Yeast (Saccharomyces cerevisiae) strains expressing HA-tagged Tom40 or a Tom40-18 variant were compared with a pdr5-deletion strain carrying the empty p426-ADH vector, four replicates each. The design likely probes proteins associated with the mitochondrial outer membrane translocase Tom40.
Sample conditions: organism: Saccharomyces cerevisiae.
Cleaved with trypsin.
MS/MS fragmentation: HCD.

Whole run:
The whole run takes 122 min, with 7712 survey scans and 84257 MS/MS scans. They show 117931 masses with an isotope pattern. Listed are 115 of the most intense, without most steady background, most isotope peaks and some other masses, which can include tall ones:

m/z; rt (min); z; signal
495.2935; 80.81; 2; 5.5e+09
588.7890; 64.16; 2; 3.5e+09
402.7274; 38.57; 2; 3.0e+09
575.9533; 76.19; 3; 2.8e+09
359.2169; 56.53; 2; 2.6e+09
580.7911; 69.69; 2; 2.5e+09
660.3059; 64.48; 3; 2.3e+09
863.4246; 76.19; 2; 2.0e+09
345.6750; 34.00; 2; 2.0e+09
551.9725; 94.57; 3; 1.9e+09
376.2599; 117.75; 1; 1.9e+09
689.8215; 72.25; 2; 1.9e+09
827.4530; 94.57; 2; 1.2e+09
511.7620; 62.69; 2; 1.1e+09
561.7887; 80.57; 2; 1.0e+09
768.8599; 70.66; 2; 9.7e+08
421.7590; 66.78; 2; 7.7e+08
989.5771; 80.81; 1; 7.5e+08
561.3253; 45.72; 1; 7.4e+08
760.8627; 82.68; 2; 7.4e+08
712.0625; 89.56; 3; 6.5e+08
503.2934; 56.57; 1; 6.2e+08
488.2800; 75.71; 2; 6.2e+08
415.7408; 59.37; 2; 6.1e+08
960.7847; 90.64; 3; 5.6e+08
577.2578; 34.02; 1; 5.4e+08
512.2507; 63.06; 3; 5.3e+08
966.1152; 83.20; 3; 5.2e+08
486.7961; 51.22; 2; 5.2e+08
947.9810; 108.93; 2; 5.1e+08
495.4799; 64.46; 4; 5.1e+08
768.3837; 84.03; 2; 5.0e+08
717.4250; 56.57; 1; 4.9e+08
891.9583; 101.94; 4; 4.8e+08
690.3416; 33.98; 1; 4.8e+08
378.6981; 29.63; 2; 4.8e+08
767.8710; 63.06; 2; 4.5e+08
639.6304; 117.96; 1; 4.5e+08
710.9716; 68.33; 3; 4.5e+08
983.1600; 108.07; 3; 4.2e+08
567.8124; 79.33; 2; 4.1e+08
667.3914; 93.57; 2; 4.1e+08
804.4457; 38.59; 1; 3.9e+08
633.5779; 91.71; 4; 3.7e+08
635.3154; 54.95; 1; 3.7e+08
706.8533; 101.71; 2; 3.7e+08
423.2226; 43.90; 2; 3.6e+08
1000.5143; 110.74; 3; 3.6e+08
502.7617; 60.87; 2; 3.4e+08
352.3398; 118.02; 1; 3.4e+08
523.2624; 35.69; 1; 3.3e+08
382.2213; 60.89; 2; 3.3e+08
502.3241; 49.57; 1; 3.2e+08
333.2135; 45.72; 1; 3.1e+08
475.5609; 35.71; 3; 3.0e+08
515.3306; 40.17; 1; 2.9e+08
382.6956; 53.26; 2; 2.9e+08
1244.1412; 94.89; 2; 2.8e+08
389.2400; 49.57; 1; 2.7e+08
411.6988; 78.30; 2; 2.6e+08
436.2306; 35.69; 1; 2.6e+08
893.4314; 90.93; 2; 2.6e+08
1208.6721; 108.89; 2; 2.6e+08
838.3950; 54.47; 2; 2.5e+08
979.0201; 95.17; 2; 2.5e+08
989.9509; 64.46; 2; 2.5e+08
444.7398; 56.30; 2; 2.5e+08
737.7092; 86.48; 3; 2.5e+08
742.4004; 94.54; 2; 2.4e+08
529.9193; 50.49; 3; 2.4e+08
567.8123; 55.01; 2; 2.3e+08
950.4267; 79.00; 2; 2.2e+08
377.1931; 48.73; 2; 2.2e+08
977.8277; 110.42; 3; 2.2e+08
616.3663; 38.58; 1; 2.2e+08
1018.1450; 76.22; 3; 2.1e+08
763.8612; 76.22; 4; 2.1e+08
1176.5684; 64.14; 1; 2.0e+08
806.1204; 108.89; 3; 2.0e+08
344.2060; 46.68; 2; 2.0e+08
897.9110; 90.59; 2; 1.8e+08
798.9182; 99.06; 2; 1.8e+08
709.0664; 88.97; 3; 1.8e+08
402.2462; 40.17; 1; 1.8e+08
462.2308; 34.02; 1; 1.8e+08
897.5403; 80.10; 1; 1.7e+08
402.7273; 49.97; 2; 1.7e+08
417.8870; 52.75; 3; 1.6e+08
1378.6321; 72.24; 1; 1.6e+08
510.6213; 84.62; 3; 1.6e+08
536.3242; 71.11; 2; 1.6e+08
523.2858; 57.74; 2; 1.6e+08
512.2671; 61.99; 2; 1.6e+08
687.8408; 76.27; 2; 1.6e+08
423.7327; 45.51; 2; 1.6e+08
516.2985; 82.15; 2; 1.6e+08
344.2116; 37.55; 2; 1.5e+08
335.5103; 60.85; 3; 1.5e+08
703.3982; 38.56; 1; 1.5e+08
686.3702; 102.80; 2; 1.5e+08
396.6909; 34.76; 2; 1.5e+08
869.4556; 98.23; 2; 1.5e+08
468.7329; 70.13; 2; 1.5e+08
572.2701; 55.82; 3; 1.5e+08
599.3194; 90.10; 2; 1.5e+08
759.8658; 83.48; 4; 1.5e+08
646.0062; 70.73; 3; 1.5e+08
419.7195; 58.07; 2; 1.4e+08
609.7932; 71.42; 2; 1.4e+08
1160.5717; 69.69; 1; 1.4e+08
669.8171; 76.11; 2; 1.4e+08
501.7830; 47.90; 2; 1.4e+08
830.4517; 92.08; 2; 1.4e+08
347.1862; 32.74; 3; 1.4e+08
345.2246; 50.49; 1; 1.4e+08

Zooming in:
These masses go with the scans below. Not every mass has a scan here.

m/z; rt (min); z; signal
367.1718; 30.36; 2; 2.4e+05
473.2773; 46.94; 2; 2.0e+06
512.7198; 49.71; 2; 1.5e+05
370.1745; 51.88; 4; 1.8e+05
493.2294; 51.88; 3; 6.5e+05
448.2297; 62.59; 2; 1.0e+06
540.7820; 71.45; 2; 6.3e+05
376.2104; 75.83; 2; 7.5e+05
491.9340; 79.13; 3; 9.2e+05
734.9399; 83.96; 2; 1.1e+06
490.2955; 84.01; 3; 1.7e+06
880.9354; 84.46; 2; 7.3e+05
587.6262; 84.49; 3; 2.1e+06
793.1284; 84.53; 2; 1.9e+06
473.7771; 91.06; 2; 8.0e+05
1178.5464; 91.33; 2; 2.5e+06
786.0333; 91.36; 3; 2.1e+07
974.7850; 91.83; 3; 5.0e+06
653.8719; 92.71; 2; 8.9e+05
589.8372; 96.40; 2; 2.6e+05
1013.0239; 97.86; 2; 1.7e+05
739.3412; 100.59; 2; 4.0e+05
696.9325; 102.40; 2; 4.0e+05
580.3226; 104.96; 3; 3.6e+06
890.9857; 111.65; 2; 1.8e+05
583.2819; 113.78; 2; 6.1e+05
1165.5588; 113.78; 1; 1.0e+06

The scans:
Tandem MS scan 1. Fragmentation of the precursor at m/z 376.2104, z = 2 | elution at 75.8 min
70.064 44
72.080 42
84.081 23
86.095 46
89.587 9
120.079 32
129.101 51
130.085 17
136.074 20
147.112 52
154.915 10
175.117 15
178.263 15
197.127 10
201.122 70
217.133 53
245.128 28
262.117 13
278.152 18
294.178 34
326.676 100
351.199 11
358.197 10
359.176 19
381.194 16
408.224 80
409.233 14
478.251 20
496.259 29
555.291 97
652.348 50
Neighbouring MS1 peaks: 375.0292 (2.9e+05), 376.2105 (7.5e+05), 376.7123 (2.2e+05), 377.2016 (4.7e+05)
Labelled peaks: {"147.11": "y1 +K", "294.18": "y2 +F", "351.20": "y3 +G", "408.22": "y4 +G", "555.29": "y5 +F", "278.15": "y5 2+", "652.35": "y6 +P", "326.68": "y6 2+", "197.13": "b2 +VP", "129.10": "y1-H2O", "130.09": "y1-NH3", "217.13": "internal PF-CO", "245.13": "internal PF", "262.12": "internal FGG", "70.06": "P immonium", "72.08": "V immonium", "84.08": "K-NH3 immonium", "120.08": "F immonium"}
Ranked matches:
1. VPFGGFK	very high, 99%

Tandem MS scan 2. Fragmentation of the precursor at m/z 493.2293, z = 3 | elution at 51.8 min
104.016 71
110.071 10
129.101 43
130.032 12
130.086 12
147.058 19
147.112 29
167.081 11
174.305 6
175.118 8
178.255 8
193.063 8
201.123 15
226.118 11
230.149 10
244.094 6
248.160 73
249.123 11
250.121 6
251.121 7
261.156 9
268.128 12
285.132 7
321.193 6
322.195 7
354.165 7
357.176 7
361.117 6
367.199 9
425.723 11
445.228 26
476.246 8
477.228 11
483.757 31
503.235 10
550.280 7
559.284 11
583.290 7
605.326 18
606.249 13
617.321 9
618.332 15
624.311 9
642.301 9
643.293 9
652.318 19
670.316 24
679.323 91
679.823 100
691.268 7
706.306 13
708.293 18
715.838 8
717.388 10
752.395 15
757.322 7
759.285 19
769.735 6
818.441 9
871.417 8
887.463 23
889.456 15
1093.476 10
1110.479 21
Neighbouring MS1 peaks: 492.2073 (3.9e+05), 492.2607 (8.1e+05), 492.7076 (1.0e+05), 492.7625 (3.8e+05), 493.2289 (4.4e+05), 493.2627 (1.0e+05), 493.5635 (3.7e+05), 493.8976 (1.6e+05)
Labelled peaks: {"147.11": "y1 +K", "248.16": "y2 +T", "477.23": "y4 +ND", "605.33": "y5 +K", "752.40": "y6 +F", "889.46": "y7 +H", "445.23": "y7 2+", "559.28": "y9 2+ +ID", "652.32": "y11 2+ +GE", "361.12": "b3 +C[+71.0371]GE", "129.10": "y1-H2O", "130.09": "y1-NH3", "230.15": "y2-H2O", "550.28": "y9-H2O 2+", "147.06": "a1", "110.07": "H immonium"}
Ranked matches:
1. C[+71.0371]GEIDHFKNDTK	high, 90%

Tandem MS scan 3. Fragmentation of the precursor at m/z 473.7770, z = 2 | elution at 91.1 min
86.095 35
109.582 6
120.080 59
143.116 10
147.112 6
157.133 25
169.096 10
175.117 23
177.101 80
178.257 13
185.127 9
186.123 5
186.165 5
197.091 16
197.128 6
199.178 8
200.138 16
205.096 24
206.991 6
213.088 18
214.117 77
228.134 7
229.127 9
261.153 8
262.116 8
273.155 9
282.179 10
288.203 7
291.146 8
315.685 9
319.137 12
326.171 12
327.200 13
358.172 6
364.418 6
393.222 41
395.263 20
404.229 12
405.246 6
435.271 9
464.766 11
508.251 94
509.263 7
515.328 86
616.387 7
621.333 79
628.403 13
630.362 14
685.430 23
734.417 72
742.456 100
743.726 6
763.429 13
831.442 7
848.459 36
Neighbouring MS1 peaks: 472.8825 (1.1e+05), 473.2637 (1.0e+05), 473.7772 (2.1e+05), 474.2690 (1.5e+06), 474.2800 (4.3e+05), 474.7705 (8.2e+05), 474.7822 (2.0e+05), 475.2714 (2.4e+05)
Labelled peaks: {"175.12": "y1 +R", "288.20": "y2 +L", "515.33": "y5 +GGI", "628.40": "y6 +I", "685.43": "y7 +G", "742.46": "y8 +G", "205.10": "b2 +GF", "262.12": "b3 +G", "319.14": "b4 +G", "177.10": "a2", "464.77": "p-H2O 2+", "228.13": "internal GGI", "86.10": "L/I immonium", "120.08": "F immonium"}
Ranked matches:
1. GFGGIGGILR	very high, 99%
Probably mixed in: VNLIDFAR (2+, m/z 474.27): b2 214.12, b3 327.20, y3 393.22, y4 508.25, y5 621.33, y6 734.42, y7 848.46

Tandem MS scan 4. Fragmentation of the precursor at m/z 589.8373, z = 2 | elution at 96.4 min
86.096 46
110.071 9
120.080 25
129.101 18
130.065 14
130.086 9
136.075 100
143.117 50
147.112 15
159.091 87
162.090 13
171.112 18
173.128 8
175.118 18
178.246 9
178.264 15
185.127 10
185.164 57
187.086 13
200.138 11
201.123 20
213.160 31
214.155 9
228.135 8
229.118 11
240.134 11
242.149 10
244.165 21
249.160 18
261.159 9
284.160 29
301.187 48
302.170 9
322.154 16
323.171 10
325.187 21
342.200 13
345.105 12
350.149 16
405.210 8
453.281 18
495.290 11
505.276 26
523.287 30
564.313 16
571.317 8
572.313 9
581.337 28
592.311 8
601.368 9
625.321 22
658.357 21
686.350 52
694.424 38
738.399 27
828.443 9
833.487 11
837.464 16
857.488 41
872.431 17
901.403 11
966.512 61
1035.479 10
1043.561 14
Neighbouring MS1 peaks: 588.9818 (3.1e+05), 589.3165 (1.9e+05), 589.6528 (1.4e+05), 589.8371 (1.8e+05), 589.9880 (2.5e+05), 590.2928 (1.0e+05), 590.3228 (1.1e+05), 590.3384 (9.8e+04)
Labelled peaks: {"147.11": "y1 +K", "625.32": "y5", "738.40": "y6 +L", "837.46": "y7 +V", "966.51": "y8 +E", "213.16": "b2 +LV", "342.20": "b3 +E", "129.10": "y1-H2O", "130.09": "y1-NH3", "185.16": "a2", "86.10": "L/I immonium", "136.08": "Y immonium"}
Ranked matches:
1. LVEVLSDYLK	very high, 99%

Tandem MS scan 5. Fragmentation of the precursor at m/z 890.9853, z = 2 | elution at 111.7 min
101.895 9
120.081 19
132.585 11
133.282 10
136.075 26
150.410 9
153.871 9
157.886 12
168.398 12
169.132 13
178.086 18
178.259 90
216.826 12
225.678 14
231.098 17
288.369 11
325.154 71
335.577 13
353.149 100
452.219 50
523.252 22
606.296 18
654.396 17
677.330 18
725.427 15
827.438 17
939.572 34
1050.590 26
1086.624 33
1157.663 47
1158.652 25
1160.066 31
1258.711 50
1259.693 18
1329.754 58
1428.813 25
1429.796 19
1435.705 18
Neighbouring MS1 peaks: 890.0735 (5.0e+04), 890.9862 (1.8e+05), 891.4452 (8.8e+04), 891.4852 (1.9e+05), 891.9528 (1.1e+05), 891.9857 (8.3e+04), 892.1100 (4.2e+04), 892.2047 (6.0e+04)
Labelled peaks: {"654.40": "y6", "725.43": "y7 +A", "1086.62": "y10 +FTL", "1157.66": "y11 +A", "1258.71": "y12 +T", "1329.75": "y13 +A", "1428.81": "y14 +V", "353.15": "b2 +[+42.0106]-YF", "452.22": "b3 +V", "523.25": "b4 +A", "606.30": "b5-H2O", "677.33": "b6-H2O", "178.09": "a1", "325.15": "a2", "120.08": "F immonium", "136.08": "Y immonium"}
Ranked matches:
1. [+42.0106]-YFVATAFTLASHVIAK	moderate, 80%

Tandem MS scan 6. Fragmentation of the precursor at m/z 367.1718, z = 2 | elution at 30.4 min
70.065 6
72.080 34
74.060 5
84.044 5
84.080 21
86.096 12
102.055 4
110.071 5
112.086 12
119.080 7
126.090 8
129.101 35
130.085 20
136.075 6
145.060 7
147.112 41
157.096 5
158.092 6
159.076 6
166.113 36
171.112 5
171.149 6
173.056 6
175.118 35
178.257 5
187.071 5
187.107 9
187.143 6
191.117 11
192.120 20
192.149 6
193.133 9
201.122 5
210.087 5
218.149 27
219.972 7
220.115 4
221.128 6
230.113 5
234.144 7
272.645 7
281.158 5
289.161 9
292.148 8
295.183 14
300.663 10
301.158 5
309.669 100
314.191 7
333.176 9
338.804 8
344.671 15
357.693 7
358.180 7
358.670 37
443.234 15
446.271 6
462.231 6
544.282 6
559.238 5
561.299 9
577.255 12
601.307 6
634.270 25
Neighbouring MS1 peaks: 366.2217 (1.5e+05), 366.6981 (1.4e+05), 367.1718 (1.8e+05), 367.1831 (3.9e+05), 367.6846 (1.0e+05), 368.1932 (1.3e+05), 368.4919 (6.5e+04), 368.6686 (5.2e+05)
Labelled peaks: {"147.11": "y1 +K", "218.15": "y2 +A", "333.18": "y3 +D", "577.26": "y5 +ED", "634.27": "y6 +G", "157.10": "b2 +VG", "130.09": "y1-NH3", "201.12": "y2-NH3", "559.24": "y5-H2O", "129.10": "a2", "72.08": "V immonium", "84.04": "E-H2O immonium", "84.08": "K-NH3 immonium", "102.06": "E immonium"}
Ranked matches:
1. VGEDDAK	very high, 98%

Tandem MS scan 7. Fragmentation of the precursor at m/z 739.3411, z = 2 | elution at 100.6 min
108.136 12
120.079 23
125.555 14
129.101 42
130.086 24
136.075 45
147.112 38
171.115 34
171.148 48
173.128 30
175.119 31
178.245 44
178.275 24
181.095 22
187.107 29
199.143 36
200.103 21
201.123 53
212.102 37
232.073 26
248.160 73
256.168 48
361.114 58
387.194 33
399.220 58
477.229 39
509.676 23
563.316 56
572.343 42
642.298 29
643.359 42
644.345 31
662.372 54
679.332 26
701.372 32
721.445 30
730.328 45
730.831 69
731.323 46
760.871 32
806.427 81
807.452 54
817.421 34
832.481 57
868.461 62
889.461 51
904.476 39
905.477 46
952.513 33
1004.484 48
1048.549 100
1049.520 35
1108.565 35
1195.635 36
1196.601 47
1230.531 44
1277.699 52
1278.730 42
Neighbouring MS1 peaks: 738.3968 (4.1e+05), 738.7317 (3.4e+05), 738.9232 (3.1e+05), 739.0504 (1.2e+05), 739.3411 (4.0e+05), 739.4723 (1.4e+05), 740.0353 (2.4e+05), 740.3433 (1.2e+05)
The same neutral mass as scan 2, in a different charge state, but 49 min later. The peaks in common include that scan's b3, y1, y2, y4 and y7.
Labelled peaks: {"147.11": "y1 +K", "248.16": "y2 +T", "477.23": "y4 +ND", "889.46": "y7 +HFK", "1004.48": "y8 +D", "232.07": "b2 +C[+71.0371]G", "361.11": "b3 +E", "1230.53": "b10", "129.10": "y1-H2O", "130.09": "y1-NH3", "730.33": "p-H2O 2+", "730.83": "p-NH3 2+", "120.08": "F immonium"}
Ranked matches:
1. C[+71.0371]GEIDHFKNDTK	high, 90%

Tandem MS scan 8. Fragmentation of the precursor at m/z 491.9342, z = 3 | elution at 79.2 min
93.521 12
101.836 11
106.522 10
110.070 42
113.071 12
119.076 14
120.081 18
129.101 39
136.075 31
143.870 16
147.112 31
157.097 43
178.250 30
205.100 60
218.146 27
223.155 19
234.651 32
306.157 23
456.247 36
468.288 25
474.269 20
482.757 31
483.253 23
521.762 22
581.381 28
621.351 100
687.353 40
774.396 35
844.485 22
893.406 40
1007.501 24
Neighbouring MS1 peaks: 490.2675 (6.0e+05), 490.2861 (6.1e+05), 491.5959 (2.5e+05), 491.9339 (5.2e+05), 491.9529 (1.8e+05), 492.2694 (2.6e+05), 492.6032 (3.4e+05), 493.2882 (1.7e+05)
Labelled peaks: {"147.11": "y1 +K", "218.15": "y2 +A", "468.29": "y4 +HI", "234.65": "y4 2+", "581.38": "y5 +I", "621.35": "y10 2+", "893.41": "b7", "129.10": "y1-H2O", "205.10": "a2", "110.07": "H immonium", "120.08": "F immonium"}
Ranked matches:
1. TMFREDLIHIAK	high, 90%

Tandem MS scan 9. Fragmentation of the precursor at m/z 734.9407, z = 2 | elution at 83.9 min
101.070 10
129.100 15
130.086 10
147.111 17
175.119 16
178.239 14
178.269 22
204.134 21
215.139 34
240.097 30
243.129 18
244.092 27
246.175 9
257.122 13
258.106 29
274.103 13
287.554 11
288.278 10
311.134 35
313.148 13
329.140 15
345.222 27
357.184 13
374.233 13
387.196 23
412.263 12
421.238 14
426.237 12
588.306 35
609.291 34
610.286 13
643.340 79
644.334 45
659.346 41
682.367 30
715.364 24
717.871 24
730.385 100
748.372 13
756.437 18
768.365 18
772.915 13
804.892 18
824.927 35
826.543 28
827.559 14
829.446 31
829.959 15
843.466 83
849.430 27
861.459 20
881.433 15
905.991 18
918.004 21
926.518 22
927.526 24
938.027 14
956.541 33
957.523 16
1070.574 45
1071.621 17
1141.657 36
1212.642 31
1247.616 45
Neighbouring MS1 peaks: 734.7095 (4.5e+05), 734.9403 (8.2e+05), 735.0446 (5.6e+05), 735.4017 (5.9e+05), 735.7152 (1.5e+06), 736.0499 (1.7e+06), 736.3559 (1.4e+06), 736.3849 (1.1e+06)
Labelled peaks: {"147.11": "y1 +K", "204.13": "y2 +G", "374.23": "y4 +GI", "643.34": "y7 +PGD", "756.44": "y8 +I", "926.52": "y10 +GL", "826.54": "b8", "129.10": "y1-H2O", "130.09": "y1-NH3", "412.26": "b4-H2O", "927.53": "y10 M+1"}
Ranked matches:
1. KSLTIGLIPGDGIGK	high, 90%

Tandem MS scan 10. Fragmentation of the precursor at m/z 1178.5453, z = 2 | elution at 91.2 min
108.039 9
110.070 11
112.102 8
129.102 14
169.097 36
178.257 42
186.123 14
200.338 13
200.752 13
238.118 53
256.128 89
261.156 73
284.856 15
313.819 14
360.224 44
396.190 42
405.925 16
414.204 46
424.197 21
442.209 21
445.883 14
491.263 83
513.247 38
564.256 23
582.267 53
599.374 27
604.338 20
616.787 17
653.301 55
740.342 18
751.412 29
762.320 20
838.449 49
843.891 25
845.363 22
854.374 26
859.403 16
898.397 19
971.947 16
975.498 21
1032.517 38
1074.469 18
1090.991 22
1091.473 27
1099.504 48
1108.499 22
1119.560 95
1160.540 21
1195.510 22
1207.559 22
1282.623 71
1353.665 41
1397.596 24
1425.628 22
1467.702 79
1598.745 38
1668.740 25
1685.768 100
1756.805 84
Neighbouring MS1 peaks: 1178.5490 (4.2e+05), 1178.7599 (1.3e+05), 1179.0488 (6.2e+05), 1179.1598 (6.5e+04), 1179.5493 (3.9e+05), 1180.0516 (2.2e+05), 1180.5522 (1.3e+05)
Labelled peaks: {"261.16": "y2 +NK", "360.22": "y3 +V", "491.26": "y4 +M", "604.34": "y5 +I", "751.41": "y6 +F", "838.45": "y7 +S", "975.50": "y8 +H", "1032.52": "y9 +G", "1119.56": "y10 +S", "1282.62": "y11 +Y", "1353.67": "y12 +A", "1467.70": "y13 +N", "1598.75": "y14 +M", "1685.77": "y15 +S", "1756.81": "y16 +A", "971.95": "y17 2+ +W", "1099.50": "y20 2+ +PAS", "256.13": "b3 +GTP", "414.20": "b5 +AS", "1074.47": "b11", "129.10": "y1-H2O", "1668.74": "y15-NH3", "1090.99": "y20-NH3 2+", "238.12": "b3-H2O", "396.19": "b5-H2O", "582.27": "b6-H2O", "653.30": "b7-H2O", "740.34": "b8-H2O", "169.10": "internal PA", "442.21": "internal PASW", "513.25": "internal PASWA", "110.07": "H immonium"}
Ranked matches:
1. GTPASWASMNAYSGHSFIMVNK	very high, 99%

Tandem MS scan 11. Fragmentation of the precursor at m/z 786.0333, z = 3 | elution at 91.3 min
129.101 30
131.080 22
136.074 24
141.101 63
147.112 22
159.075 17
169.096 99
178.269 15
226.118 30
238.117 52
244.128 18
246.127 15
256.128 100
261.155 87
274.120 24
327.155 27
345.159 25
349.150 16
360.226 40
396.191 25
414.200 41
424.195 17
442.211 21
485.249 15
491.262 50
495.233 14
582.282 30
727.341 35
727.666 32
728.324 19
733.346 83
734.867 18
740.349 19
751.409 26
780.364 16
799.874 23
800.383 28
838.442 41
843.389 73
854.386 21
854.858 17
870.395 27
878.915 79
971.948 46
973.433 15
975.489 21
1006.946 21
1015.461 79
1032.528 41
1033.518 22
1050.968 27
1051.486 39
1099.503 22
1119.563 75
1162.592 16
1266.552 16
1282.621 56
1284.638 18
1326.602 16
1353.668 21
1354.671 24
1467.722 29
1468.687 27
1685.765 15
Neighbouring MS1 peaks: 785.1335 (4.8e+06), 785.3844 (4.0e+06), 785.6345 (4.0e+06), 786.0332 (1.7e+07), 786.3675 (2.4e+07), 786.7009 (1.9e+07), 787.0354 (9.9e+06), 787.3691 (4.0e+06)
The same neutral mass as scan 10, at another charge and at about the same time. The peaks in common include scan 10's y9, y10, y11, y12, y13, y15, y17 2+ and y20 2+.
Labelled peaks: {"147.11": "y1 +K", "261.16": "y2 +N", "131.08": "y2 2+", "360.23": "y3 +V", "491.26": "y4 +M", "751.41": "y6 +FI", "838.44": "y7 +S", "975.49": "y8 +H", "1032.53": "y9 +G", "1119.56": "y10 +S", "1282.62": "y11 +Y", "1353.67": "y12 +A", "1467.72": "y13 +N", "799.87": "y14 2+ +M", "1685.77": "y15 +S", "843.39": "y15 2+", "878.92": "y16 2+ +A", "971.95": "y17 2+ +W", "1015.46": "y18 2+ +S", "1050.97": "y19 2+ +A", "1099.50": "y20 2+ +P", "159.08": "b2 +GT", "256.13": "b3 +P", "414.20": "b5 +AS", "129.10": "y1-H2O", "244.13": "y2-NH3", "870.40": "y16-NH3 2+", "1006.95": "y18-NH3 2+", "238.12": "b3-H2O", "396.19": "b5-H2O", "740.35": "b8-H2O", "780.36": "p-NH3 3+", "141.10": "internal PA-CO", "169.10": "internal PA", "274.12": "internal SW", "345.16": "internal MVN", "349.15": "internal NAY", "485.25": "internal HSFI", "136.07": "Y immonium", "1354.67": "y12 M+1"}
Ranked matches:
1. GTPASWASMNAYSGHSFIMVNK	very high, 99%

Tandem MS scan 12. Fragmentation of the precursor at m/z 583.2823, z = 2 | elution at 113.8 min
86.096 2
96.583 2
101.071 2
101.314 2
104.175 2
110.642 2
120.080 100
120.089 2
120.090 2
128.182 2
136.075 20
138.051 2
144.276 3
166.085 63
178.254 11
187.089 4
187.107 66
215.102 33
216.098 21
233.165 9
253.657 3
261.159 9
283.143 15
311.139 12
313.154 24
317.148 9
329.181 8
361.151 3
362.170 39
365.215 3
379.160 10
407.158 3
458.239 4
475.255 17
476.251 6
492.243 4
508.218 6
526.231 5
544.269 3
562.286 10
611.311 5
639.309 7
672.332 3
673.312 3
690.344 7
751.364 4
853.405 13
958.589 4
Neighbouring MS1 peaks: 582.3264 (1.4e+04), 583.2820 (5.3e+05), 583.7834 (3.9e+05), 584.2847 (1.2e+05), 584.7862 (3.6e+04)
Labelled peaks: {"166.09": "y1 +F", "313.15": "y2 +F", "215.10": "b2 +DV", "362.17": "b3 +F", "475.26": "b4 +L", "562.29": "b5 +S", "690.34": "b6 +Q", "853.41": "b7 +Y", "672.33": "b6-H2O", "673.31": "b6-NH3", "187.11": "a2", "216.10": "internal SQ", "233.17": "internal FL-CO", "261.16": "internal FL", "283.14": "internal YF-CO", "311.14": "internal YF", "329.18": "internal LSQ", "361.15": "internal SQY-H2O", "379.16": "internal SQY", "476.25": "internal FLSQ", "492.24": "internal LSQY", "526.23": "internal SQYF", "86.10": "L/I immonium", "101.07": "Q immonium", "120.08": "F immonium", "136.08": "Y immonium"}
Ranked matches:
1. DVFLSQYFF	very high, 99%

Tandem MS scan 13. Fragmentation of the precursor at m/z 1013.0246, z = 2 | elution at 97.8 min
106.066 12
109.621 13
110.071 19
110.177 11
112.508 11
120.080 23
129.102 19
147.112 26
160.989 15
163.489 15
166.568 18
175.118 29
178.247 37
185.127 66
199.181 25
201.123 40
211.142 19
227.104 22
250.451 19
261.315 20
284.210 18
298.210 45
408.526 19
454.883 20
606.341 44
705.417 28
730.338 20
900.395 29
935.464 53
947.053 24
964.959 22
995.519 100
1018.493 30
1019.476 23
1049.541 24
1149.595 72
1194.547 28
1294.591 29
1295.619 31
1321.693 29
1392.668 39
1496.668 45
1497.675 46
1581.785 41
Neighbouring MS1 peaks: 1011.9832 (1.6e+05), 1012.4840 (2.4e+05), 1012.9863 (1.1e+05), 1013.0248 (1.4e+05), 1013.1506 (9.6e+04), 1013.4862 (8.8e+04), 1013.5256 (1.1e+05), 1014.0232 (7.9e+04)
Labelled peaks: {"147.11": "y1 +K", "606.34": "y6", "705.42": "y7 +V", "935.46": "y9 +DD", "1149.60": "y11 +TI", "1392.67": "y13 +NE", "185.13": "b2 +LA", "298.21": "b3 +L", "129.10": "y1-H2O", "120.08": "F immonium"}
Ranked matches:
1. LALFSTNETIDDVSTASIK	high, 90%

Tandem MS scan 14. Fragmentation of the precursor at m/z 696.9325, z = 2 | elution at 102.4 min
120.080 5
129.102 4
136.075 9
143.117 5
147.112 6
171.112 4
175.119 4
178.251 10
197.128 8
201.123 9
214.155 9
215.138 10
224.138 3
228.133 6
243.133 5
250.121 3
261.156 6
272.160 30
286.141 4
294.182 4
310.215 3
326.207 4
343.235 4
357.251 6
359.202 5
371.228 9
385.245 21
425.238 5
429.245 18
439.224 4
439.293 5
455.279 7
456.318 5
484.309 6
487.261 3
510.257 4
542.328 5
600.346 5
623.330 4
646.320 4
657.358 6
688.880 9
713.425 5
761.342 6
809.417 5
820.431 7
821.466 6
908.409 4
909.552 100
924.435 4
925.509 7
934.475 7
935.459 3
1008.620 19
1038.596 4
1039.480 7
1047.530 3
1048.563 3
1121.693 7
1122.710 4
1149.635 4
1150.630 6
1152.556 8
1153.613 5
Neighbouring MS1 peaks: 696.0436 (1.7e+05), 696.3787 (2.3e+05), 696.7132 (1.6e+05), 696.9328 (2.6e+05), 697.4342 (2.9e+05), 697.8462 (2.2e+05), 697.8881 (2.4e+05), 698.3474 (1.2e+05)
Labelled peaks: {"175.12": "y1 +R", "359.20": "y3 +PS", "487.26": "y4 +Q", "600.35": "y5 +L", "713.43": "y6 +L", "909.55": "y8 +PV", "455.28": "y8 2+", "1008.62": "y9 +V", "1121.69": "y10 +I", "272.16": "b3 +TGL", "385.25": "b4 +I", "484.31": "b5 +V", "357.25": "a4", "456.32": "a5", "143.12": "internal GL-CO", "171.11": "internal GL", "197.13": "internal VP"}
Ranked matches:
1. TGLIVPVLLQPSR	very high, 98%

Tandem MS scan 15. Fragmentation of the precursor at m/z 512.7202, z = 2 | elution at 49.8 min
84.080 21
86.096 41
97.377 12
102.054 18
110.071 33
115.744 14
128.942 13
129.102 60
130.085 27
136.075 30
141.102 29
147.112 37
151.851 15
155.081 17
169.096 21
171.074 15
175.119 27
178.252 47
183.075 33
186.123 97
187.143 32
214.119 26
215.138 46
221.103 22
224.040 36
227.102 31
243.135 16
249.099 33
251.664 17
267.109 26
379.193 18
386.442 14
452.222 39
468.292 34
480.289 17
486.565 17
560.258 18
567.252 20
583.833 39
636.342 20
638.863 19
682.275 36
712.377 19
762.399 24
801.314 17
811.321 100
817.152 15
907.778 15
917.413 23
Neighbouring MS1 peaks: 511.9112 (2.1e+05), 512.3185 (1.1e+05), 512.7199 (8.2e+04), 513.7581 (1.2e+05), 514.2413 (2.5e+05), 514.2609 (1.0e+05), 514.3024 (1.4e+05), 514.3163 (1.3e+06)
Labelled peaks: {"175.12": "y1 +R", "452.22": "y4 +GYG", "567.25": "y5 +D", "682.28": "y6 +D", "811.32": "y7 +E", "214.12": "b2 +NV", "186.12": "a2", "102.05": "E immonium", "136.08": "Y immonium"}
Ranked matches:
1. NVEDDGYGR	very high, 99%

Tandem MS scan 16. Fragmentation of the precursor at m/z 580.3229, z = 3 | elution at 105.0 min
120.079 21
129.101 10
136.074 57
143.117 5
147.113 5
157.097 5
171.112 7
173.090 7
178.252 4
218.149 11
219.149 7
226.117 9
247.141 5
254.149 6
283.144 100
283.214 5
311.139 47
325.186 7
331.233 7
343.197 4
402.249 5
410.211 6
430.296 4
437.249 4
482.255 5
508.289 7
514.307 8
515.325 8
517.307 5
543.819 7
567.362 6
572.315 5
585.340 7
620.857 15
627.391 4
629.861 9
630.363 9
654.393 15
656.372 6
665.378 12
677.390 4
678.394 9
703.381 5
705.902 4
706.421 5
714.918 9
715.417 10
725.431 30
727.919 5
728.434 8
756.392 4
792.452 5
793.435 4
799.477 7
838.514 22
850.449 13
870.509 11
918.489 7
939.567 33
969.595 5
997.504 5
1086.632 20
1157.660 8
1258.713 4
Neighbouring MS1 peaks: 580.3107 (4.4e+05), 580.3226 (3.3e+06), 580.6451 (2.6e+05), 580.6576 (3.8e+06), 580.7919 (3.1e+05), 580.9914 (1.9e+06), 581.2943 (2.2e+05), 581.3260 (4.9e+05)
Labelled peaks: {"147.11": "y1 +K", "218.15": "y2 +A", "331.23": "y3 +I", "430.30": "y4 +V", "567.36": "y5 +H", "654.39": "y6 +S", "725.43": "y7 +A", "838.51": "y8 +L", "939.57": "y9 +T", "1086.63": "y10 +F", "543.82": "y10 2+", "1157.66": "y11 +A", "1258.71": "y12 +T", "629.86": "y12 2+", "665.38": "y13 2+ +A", "714.92": "y14 2+ +V", "311.14": "b2 +YF", "410.21": "b3 +V", "129.10": "y1-H2O", "620.86": "y12-H2O 2+", "656.37": "y13-H2O 2+", "705.90": "y14-H2O 2+", "283.14": "a2", "143.12": "internal VA-CO", "171.11": "internal VA", "173.09": "internal AT", "343.20": "internal VATA", "437.25": "internal SHVI", "120.08": "F immonium", "136.07": "Y immonium", "630.36": "y12 2+ M+1", "715.42": "y14 2+ M+1"}
Ranked matches:
1. YFVATAFTLASHVIAK	very high, 99%

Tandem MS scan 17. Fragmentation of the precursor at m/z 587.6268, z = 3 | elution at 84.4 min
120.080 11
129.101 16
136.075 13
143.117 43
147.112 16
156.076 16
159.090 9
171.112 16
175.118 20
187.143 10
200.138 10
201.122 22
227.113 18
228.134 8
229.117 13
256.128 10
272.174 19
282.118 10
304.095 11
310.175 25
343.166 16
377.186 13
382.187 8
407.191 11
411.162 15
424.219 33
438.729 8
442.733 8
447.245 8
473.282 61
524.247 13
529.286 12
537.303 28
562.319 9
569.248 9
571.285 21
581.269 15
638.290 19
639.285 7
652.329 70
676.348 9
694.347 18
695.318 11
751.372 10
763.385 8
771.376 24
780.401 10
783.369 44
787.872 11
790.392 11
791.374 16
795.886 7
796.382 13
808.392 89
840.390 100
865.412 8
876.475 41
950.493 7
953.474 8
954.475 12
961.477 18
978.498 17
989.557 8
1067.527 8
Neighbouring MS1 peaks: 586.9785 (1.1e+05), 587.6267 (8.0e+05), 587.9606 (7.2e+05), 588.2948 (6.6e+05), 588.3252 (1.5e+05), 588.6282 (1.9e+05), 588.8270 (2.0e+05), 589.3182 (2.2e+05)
Labelled peaks: {"147.11": "y1 +K", "310.18": "y2 +Y", "424.22": "y3 +N", "537.30": "y4 +I", "652.33": "y5 +D", "783.37": "y6 +M", "840.39": "y7 +G", "953.47": "y8 +L", "1067.53": "y9 +N", "795.89": "y14 2+", "171.11": "b2 +GL", "581.27": "b6", "694.35": "b7 +L", "808.39": "b8 +N", "978.50": "b10 +LG", "129.10": "y1-H2O", "407.19": "y3-NH3", "676.35": "b7-H2O", "791.37": "b8-NH3", "961.48": "b10-NH3", "143.12": "a2", "780.40": "a8", "200.14": "internal LN-CO", "201.12": "internal LS", "228.13": "internal LN", "229.12": "internal DI", "282.12": "internal SGH", "304.10": "internal GMD", "411.16": "internal SGHE", "136.08": "Y immonium", "796.38": "y14 2+ M+1"}
Ranked matches:
1. GLSGHELNLGMDINYK	very high, 99%

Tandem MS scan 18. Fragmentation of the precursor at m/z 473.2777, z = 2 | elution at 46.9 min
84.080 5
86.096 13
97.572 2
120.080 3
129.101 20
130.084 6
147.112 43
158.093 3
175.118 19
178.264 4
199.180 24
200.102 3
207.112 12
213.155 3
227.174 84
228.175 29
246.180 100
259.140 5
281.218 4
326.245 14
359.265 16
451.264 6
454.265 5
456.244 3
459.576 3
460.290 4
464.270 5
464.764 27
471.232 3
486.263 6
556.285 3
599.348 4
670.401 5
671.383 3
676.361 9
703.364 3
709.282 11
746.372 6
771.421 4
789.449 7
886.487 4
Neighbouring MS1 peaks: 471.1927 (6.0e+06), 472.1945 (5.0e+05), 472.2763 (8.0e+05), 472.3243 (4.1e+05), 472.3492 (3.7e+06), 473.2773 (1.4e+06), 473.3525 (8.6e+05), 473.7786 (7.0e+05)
Labelled peaks: {"175.12": "y1 +R", "460.29": "y4 +IAT", "676.36": "y6 +SE", "789.45": "y7 +I", "486.26": "b4", "599.35": "b5 +I", "670.40": "b6 +A", "771.42": "b7 +T", "158.09": "y1-NH3", "259.14": "y2-NH3", "464.27": "p-H2O 2+", "464.76": "p-NH3 2+", "86.10": "L/I immonium"}
Ranked matches:
1. RISEIATR	very high, 99%

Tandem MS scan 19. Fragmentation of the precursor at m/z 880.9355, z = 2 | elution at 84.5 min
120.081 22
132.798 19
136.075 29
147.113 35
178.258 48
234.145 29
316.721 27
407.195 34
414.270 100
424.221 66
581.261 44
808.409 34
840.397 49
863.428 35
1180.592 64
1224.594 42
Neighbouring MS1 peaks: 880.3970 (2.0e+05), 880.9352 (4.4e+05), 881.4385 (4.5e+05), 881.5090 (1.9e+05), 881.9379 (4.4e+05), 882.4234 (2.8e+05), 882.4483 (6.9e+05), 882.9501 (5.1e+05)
The same neutral mass as scan 17, at another charge and at about the same time. Shared peaks include that scan's b6, b8, y1, y3 and y7.
Labelled peaks: {"147.11": "y1 +K", "424.22": "y3 +NY", "840.40": "y7", "1180.59": "y10 +LNL", "581.26": "b6", "808.41": "b8 +LN", "407.20": "y3-NH3", "136.08": "Y immonium"}
Ranked matches:
1. GLSGHELNLGMDINYK	high, 90%

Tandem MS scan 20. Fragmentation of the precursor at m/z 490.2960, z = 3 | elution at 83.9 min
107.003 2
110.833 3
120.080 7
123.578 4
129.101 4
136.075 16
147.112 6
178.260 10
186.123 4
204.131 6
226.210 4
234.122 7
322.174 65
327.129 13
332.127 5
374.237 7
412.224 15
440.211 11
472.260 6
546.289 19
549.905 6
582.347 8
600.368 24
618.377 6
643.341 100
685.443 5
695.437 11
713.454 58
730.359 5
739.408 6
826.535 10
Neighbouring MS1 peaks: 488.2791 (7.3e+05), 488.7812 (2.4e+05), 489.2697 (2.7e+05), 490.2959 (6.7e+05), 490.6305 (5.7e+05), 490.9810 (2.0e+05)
Same neutral mass as scan 9, in a different charge state and at about the same time. Recurring here: scan 9's b8, y1, y2, y4 and y7.
Labelled peaks: {"147.11": "y1 +K", "204.13": "y2 +G", "374.24": "y4 +GI", "546.29": "y6 +GD", "643.34": "y7 +P", "322.17": "y7 2+", "600.37": "b6", "713.45": "b7 +L", "826.54": "b8 +I", "129.10": "y1-H2O", "186.12": "y2-H2O", "739.41": "y8-NH3", "618.38": "y13-H2O 2+", "582.35": "b6-H2O", "695.44": "b7-H2O", "327.13": "internal PGDG", "440.21": "internal PGDGI"}
Ranked matches:
1. KSLTIGLIPGDGIGK	very high, 99%

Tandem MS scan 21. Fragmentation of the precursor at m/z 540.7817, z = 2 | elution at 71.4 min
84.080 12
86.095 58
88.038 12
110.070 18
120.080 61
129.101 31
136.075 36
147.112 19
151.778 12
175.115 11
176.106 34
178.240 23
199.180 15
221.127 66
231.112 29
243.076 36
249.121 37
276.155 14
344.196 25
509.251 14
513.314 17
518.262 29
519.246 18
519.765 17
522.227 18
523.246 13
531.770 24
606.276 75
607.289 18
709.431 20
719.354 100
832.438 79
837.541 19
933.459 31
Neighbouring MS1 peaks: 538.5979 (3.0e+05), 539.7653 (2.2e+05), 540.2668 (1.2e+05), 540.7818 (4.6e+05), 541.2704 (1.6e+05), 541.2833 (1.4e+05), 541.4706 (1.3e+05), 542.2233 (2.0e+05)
Labelled peaks: {"147.11": "y1 +K", "276.16": "y2 +E", "519.25": "y4 +NE", "606.28": "y5 +S", "719.35": "y6 +I", "832.44": "y7 +I", "249.12": "b2 +FT", "129.10": "y1-H2O", "231.11": "b2-H2O", "344.20": "b3-H2O", "221.13": "a2", "531.77": "p-H2O 2+", "84.08": "K-NH3 immonium", "86.10": "L/I immonium", "120.08": "F immonium"}
Ranked matches:
1. FTIISNEEK	very high, 99%

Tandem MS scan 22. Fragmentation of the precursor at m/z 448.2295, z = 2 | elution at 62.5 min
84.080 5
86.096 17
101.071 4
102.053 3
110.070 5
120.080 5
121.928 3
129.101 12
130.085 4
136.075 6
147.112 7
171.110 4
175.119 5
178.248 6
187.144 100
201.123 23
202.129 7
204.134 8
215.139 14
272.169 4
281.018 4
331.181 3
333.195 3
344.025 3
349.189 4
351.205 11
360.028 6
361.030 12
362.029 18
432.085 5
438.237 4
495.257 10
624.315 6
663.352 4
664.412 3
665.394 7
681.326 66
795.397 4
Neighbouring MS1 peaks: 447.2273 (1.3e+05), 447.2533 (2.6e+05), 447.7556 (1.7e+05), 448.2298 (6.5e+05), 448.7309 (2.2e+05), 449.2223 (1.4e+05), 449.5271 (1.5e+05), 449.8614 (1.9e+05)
Labelled peaks: {"147.11": "y1 +K", "204.13": "y2 +G", "351.21": "y3 +F", "438.24": "y4 +S", "495.26": "y5 +G", "681.33": "y7 +GE", "215.14": "b2 +TL", "129.10": "y1-H2O", "130.09": "y1-NH3", "333.20": "y3-H2O", "187.14": "a2", "84.08": "K-NH3 immonium", "86.10": "L/I immonium", "120.08": "F immonium"}
Ranked matches:
1. TLGEGSFGK	very high, 99%

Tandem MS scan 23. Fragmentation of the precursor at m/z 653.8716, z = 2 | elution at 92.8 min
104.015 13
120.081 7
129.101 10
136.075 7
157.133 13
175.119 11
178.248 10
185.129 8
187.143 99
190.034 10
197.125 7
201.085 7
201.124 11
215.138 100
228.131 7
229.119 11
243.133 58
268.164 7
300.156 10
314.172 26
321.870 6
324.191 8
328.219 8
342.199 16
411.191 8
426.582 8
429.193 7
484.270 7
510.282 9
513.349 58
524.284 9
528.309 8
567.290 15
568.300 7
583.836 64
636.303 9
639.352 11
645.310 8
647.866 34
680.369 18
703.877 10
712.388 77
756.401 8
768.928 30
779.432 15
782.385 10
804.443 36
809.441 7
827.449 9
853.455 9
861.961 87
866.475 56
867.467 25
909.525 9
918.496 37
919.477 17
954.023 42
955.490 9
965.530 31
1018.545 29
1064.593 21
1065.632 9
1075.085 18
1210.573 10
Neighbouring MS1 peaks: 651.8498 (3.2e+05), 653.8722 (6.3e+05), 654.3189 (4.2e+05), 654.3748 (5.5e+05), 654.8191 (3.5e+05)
Labelled peaks: {"175.12": "y1 +R", "567.29": "y4 +TQY", "680.37": "y5 +L", "779.43": "y6 +V", "866.48": "y7 +S", "965.53": "y8 +V", "1064.59": "y9 +V", "243.13": "b2 +EI", "342.20": "b3 +V", "528.31": "b5 +VS", "324.19": "b3-H2O", "215.14": "a2", "136.08": "Y immonium"}
Ranked matches:
1. EIVVSVLTQYR	very high, 99%

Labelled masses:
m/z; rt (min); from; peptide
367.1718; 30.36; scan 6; VGEDDAK
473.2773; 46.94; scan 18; RISEIATR
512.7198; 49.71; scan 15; NVEDDGYGR
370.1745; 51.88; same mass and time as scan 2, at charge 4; C[+71.0371]GEIDHFKNDTK
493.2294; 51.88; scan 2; C[+71.0371]GEIDHFKNDTK
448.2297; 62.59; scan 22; TLGEGSFGK
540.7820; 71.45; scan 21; FTIISNEEK
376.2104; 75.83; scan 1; VPFGGFK
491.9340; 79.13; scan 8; TMFREDLIHIAK
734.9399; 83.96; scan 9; KSLTIGLIPGDGIGK
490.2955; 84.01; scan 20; KSLTIGLIPGDGIGK
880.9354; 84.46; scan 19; GLSGHELNLGMDINYK
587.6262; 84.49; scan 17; GLSGHELNLGMDINYK
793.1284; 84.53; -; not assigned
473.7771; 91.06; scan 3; GFGGIGGILR
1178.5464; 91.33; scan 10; GTPASWASMNAYSGHSFIMVNK
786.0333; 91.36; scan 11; GTPASWASMNAYSGHSFIMVNK
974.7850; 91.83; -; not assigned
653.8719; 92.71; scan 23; EIVVSVLTQYR
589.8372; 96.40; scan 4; LVEVLSDYLK
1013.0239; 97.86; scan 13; LALFSTNETIDDVSTASIK
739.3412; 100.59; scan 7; C[+71.0371]GEIDHFKNDTK
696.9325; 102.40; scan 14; TGLIVPVLLQPSR
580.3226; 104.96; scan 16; YFVATAFTLASHVIAK
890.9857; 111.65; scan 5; [+42.0106]-YFVATAFTLASHVIAK (uncertain)
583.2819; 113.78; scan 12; DVFLSQYFF
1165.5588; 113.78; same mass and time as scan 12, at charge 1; DVFLSQYFF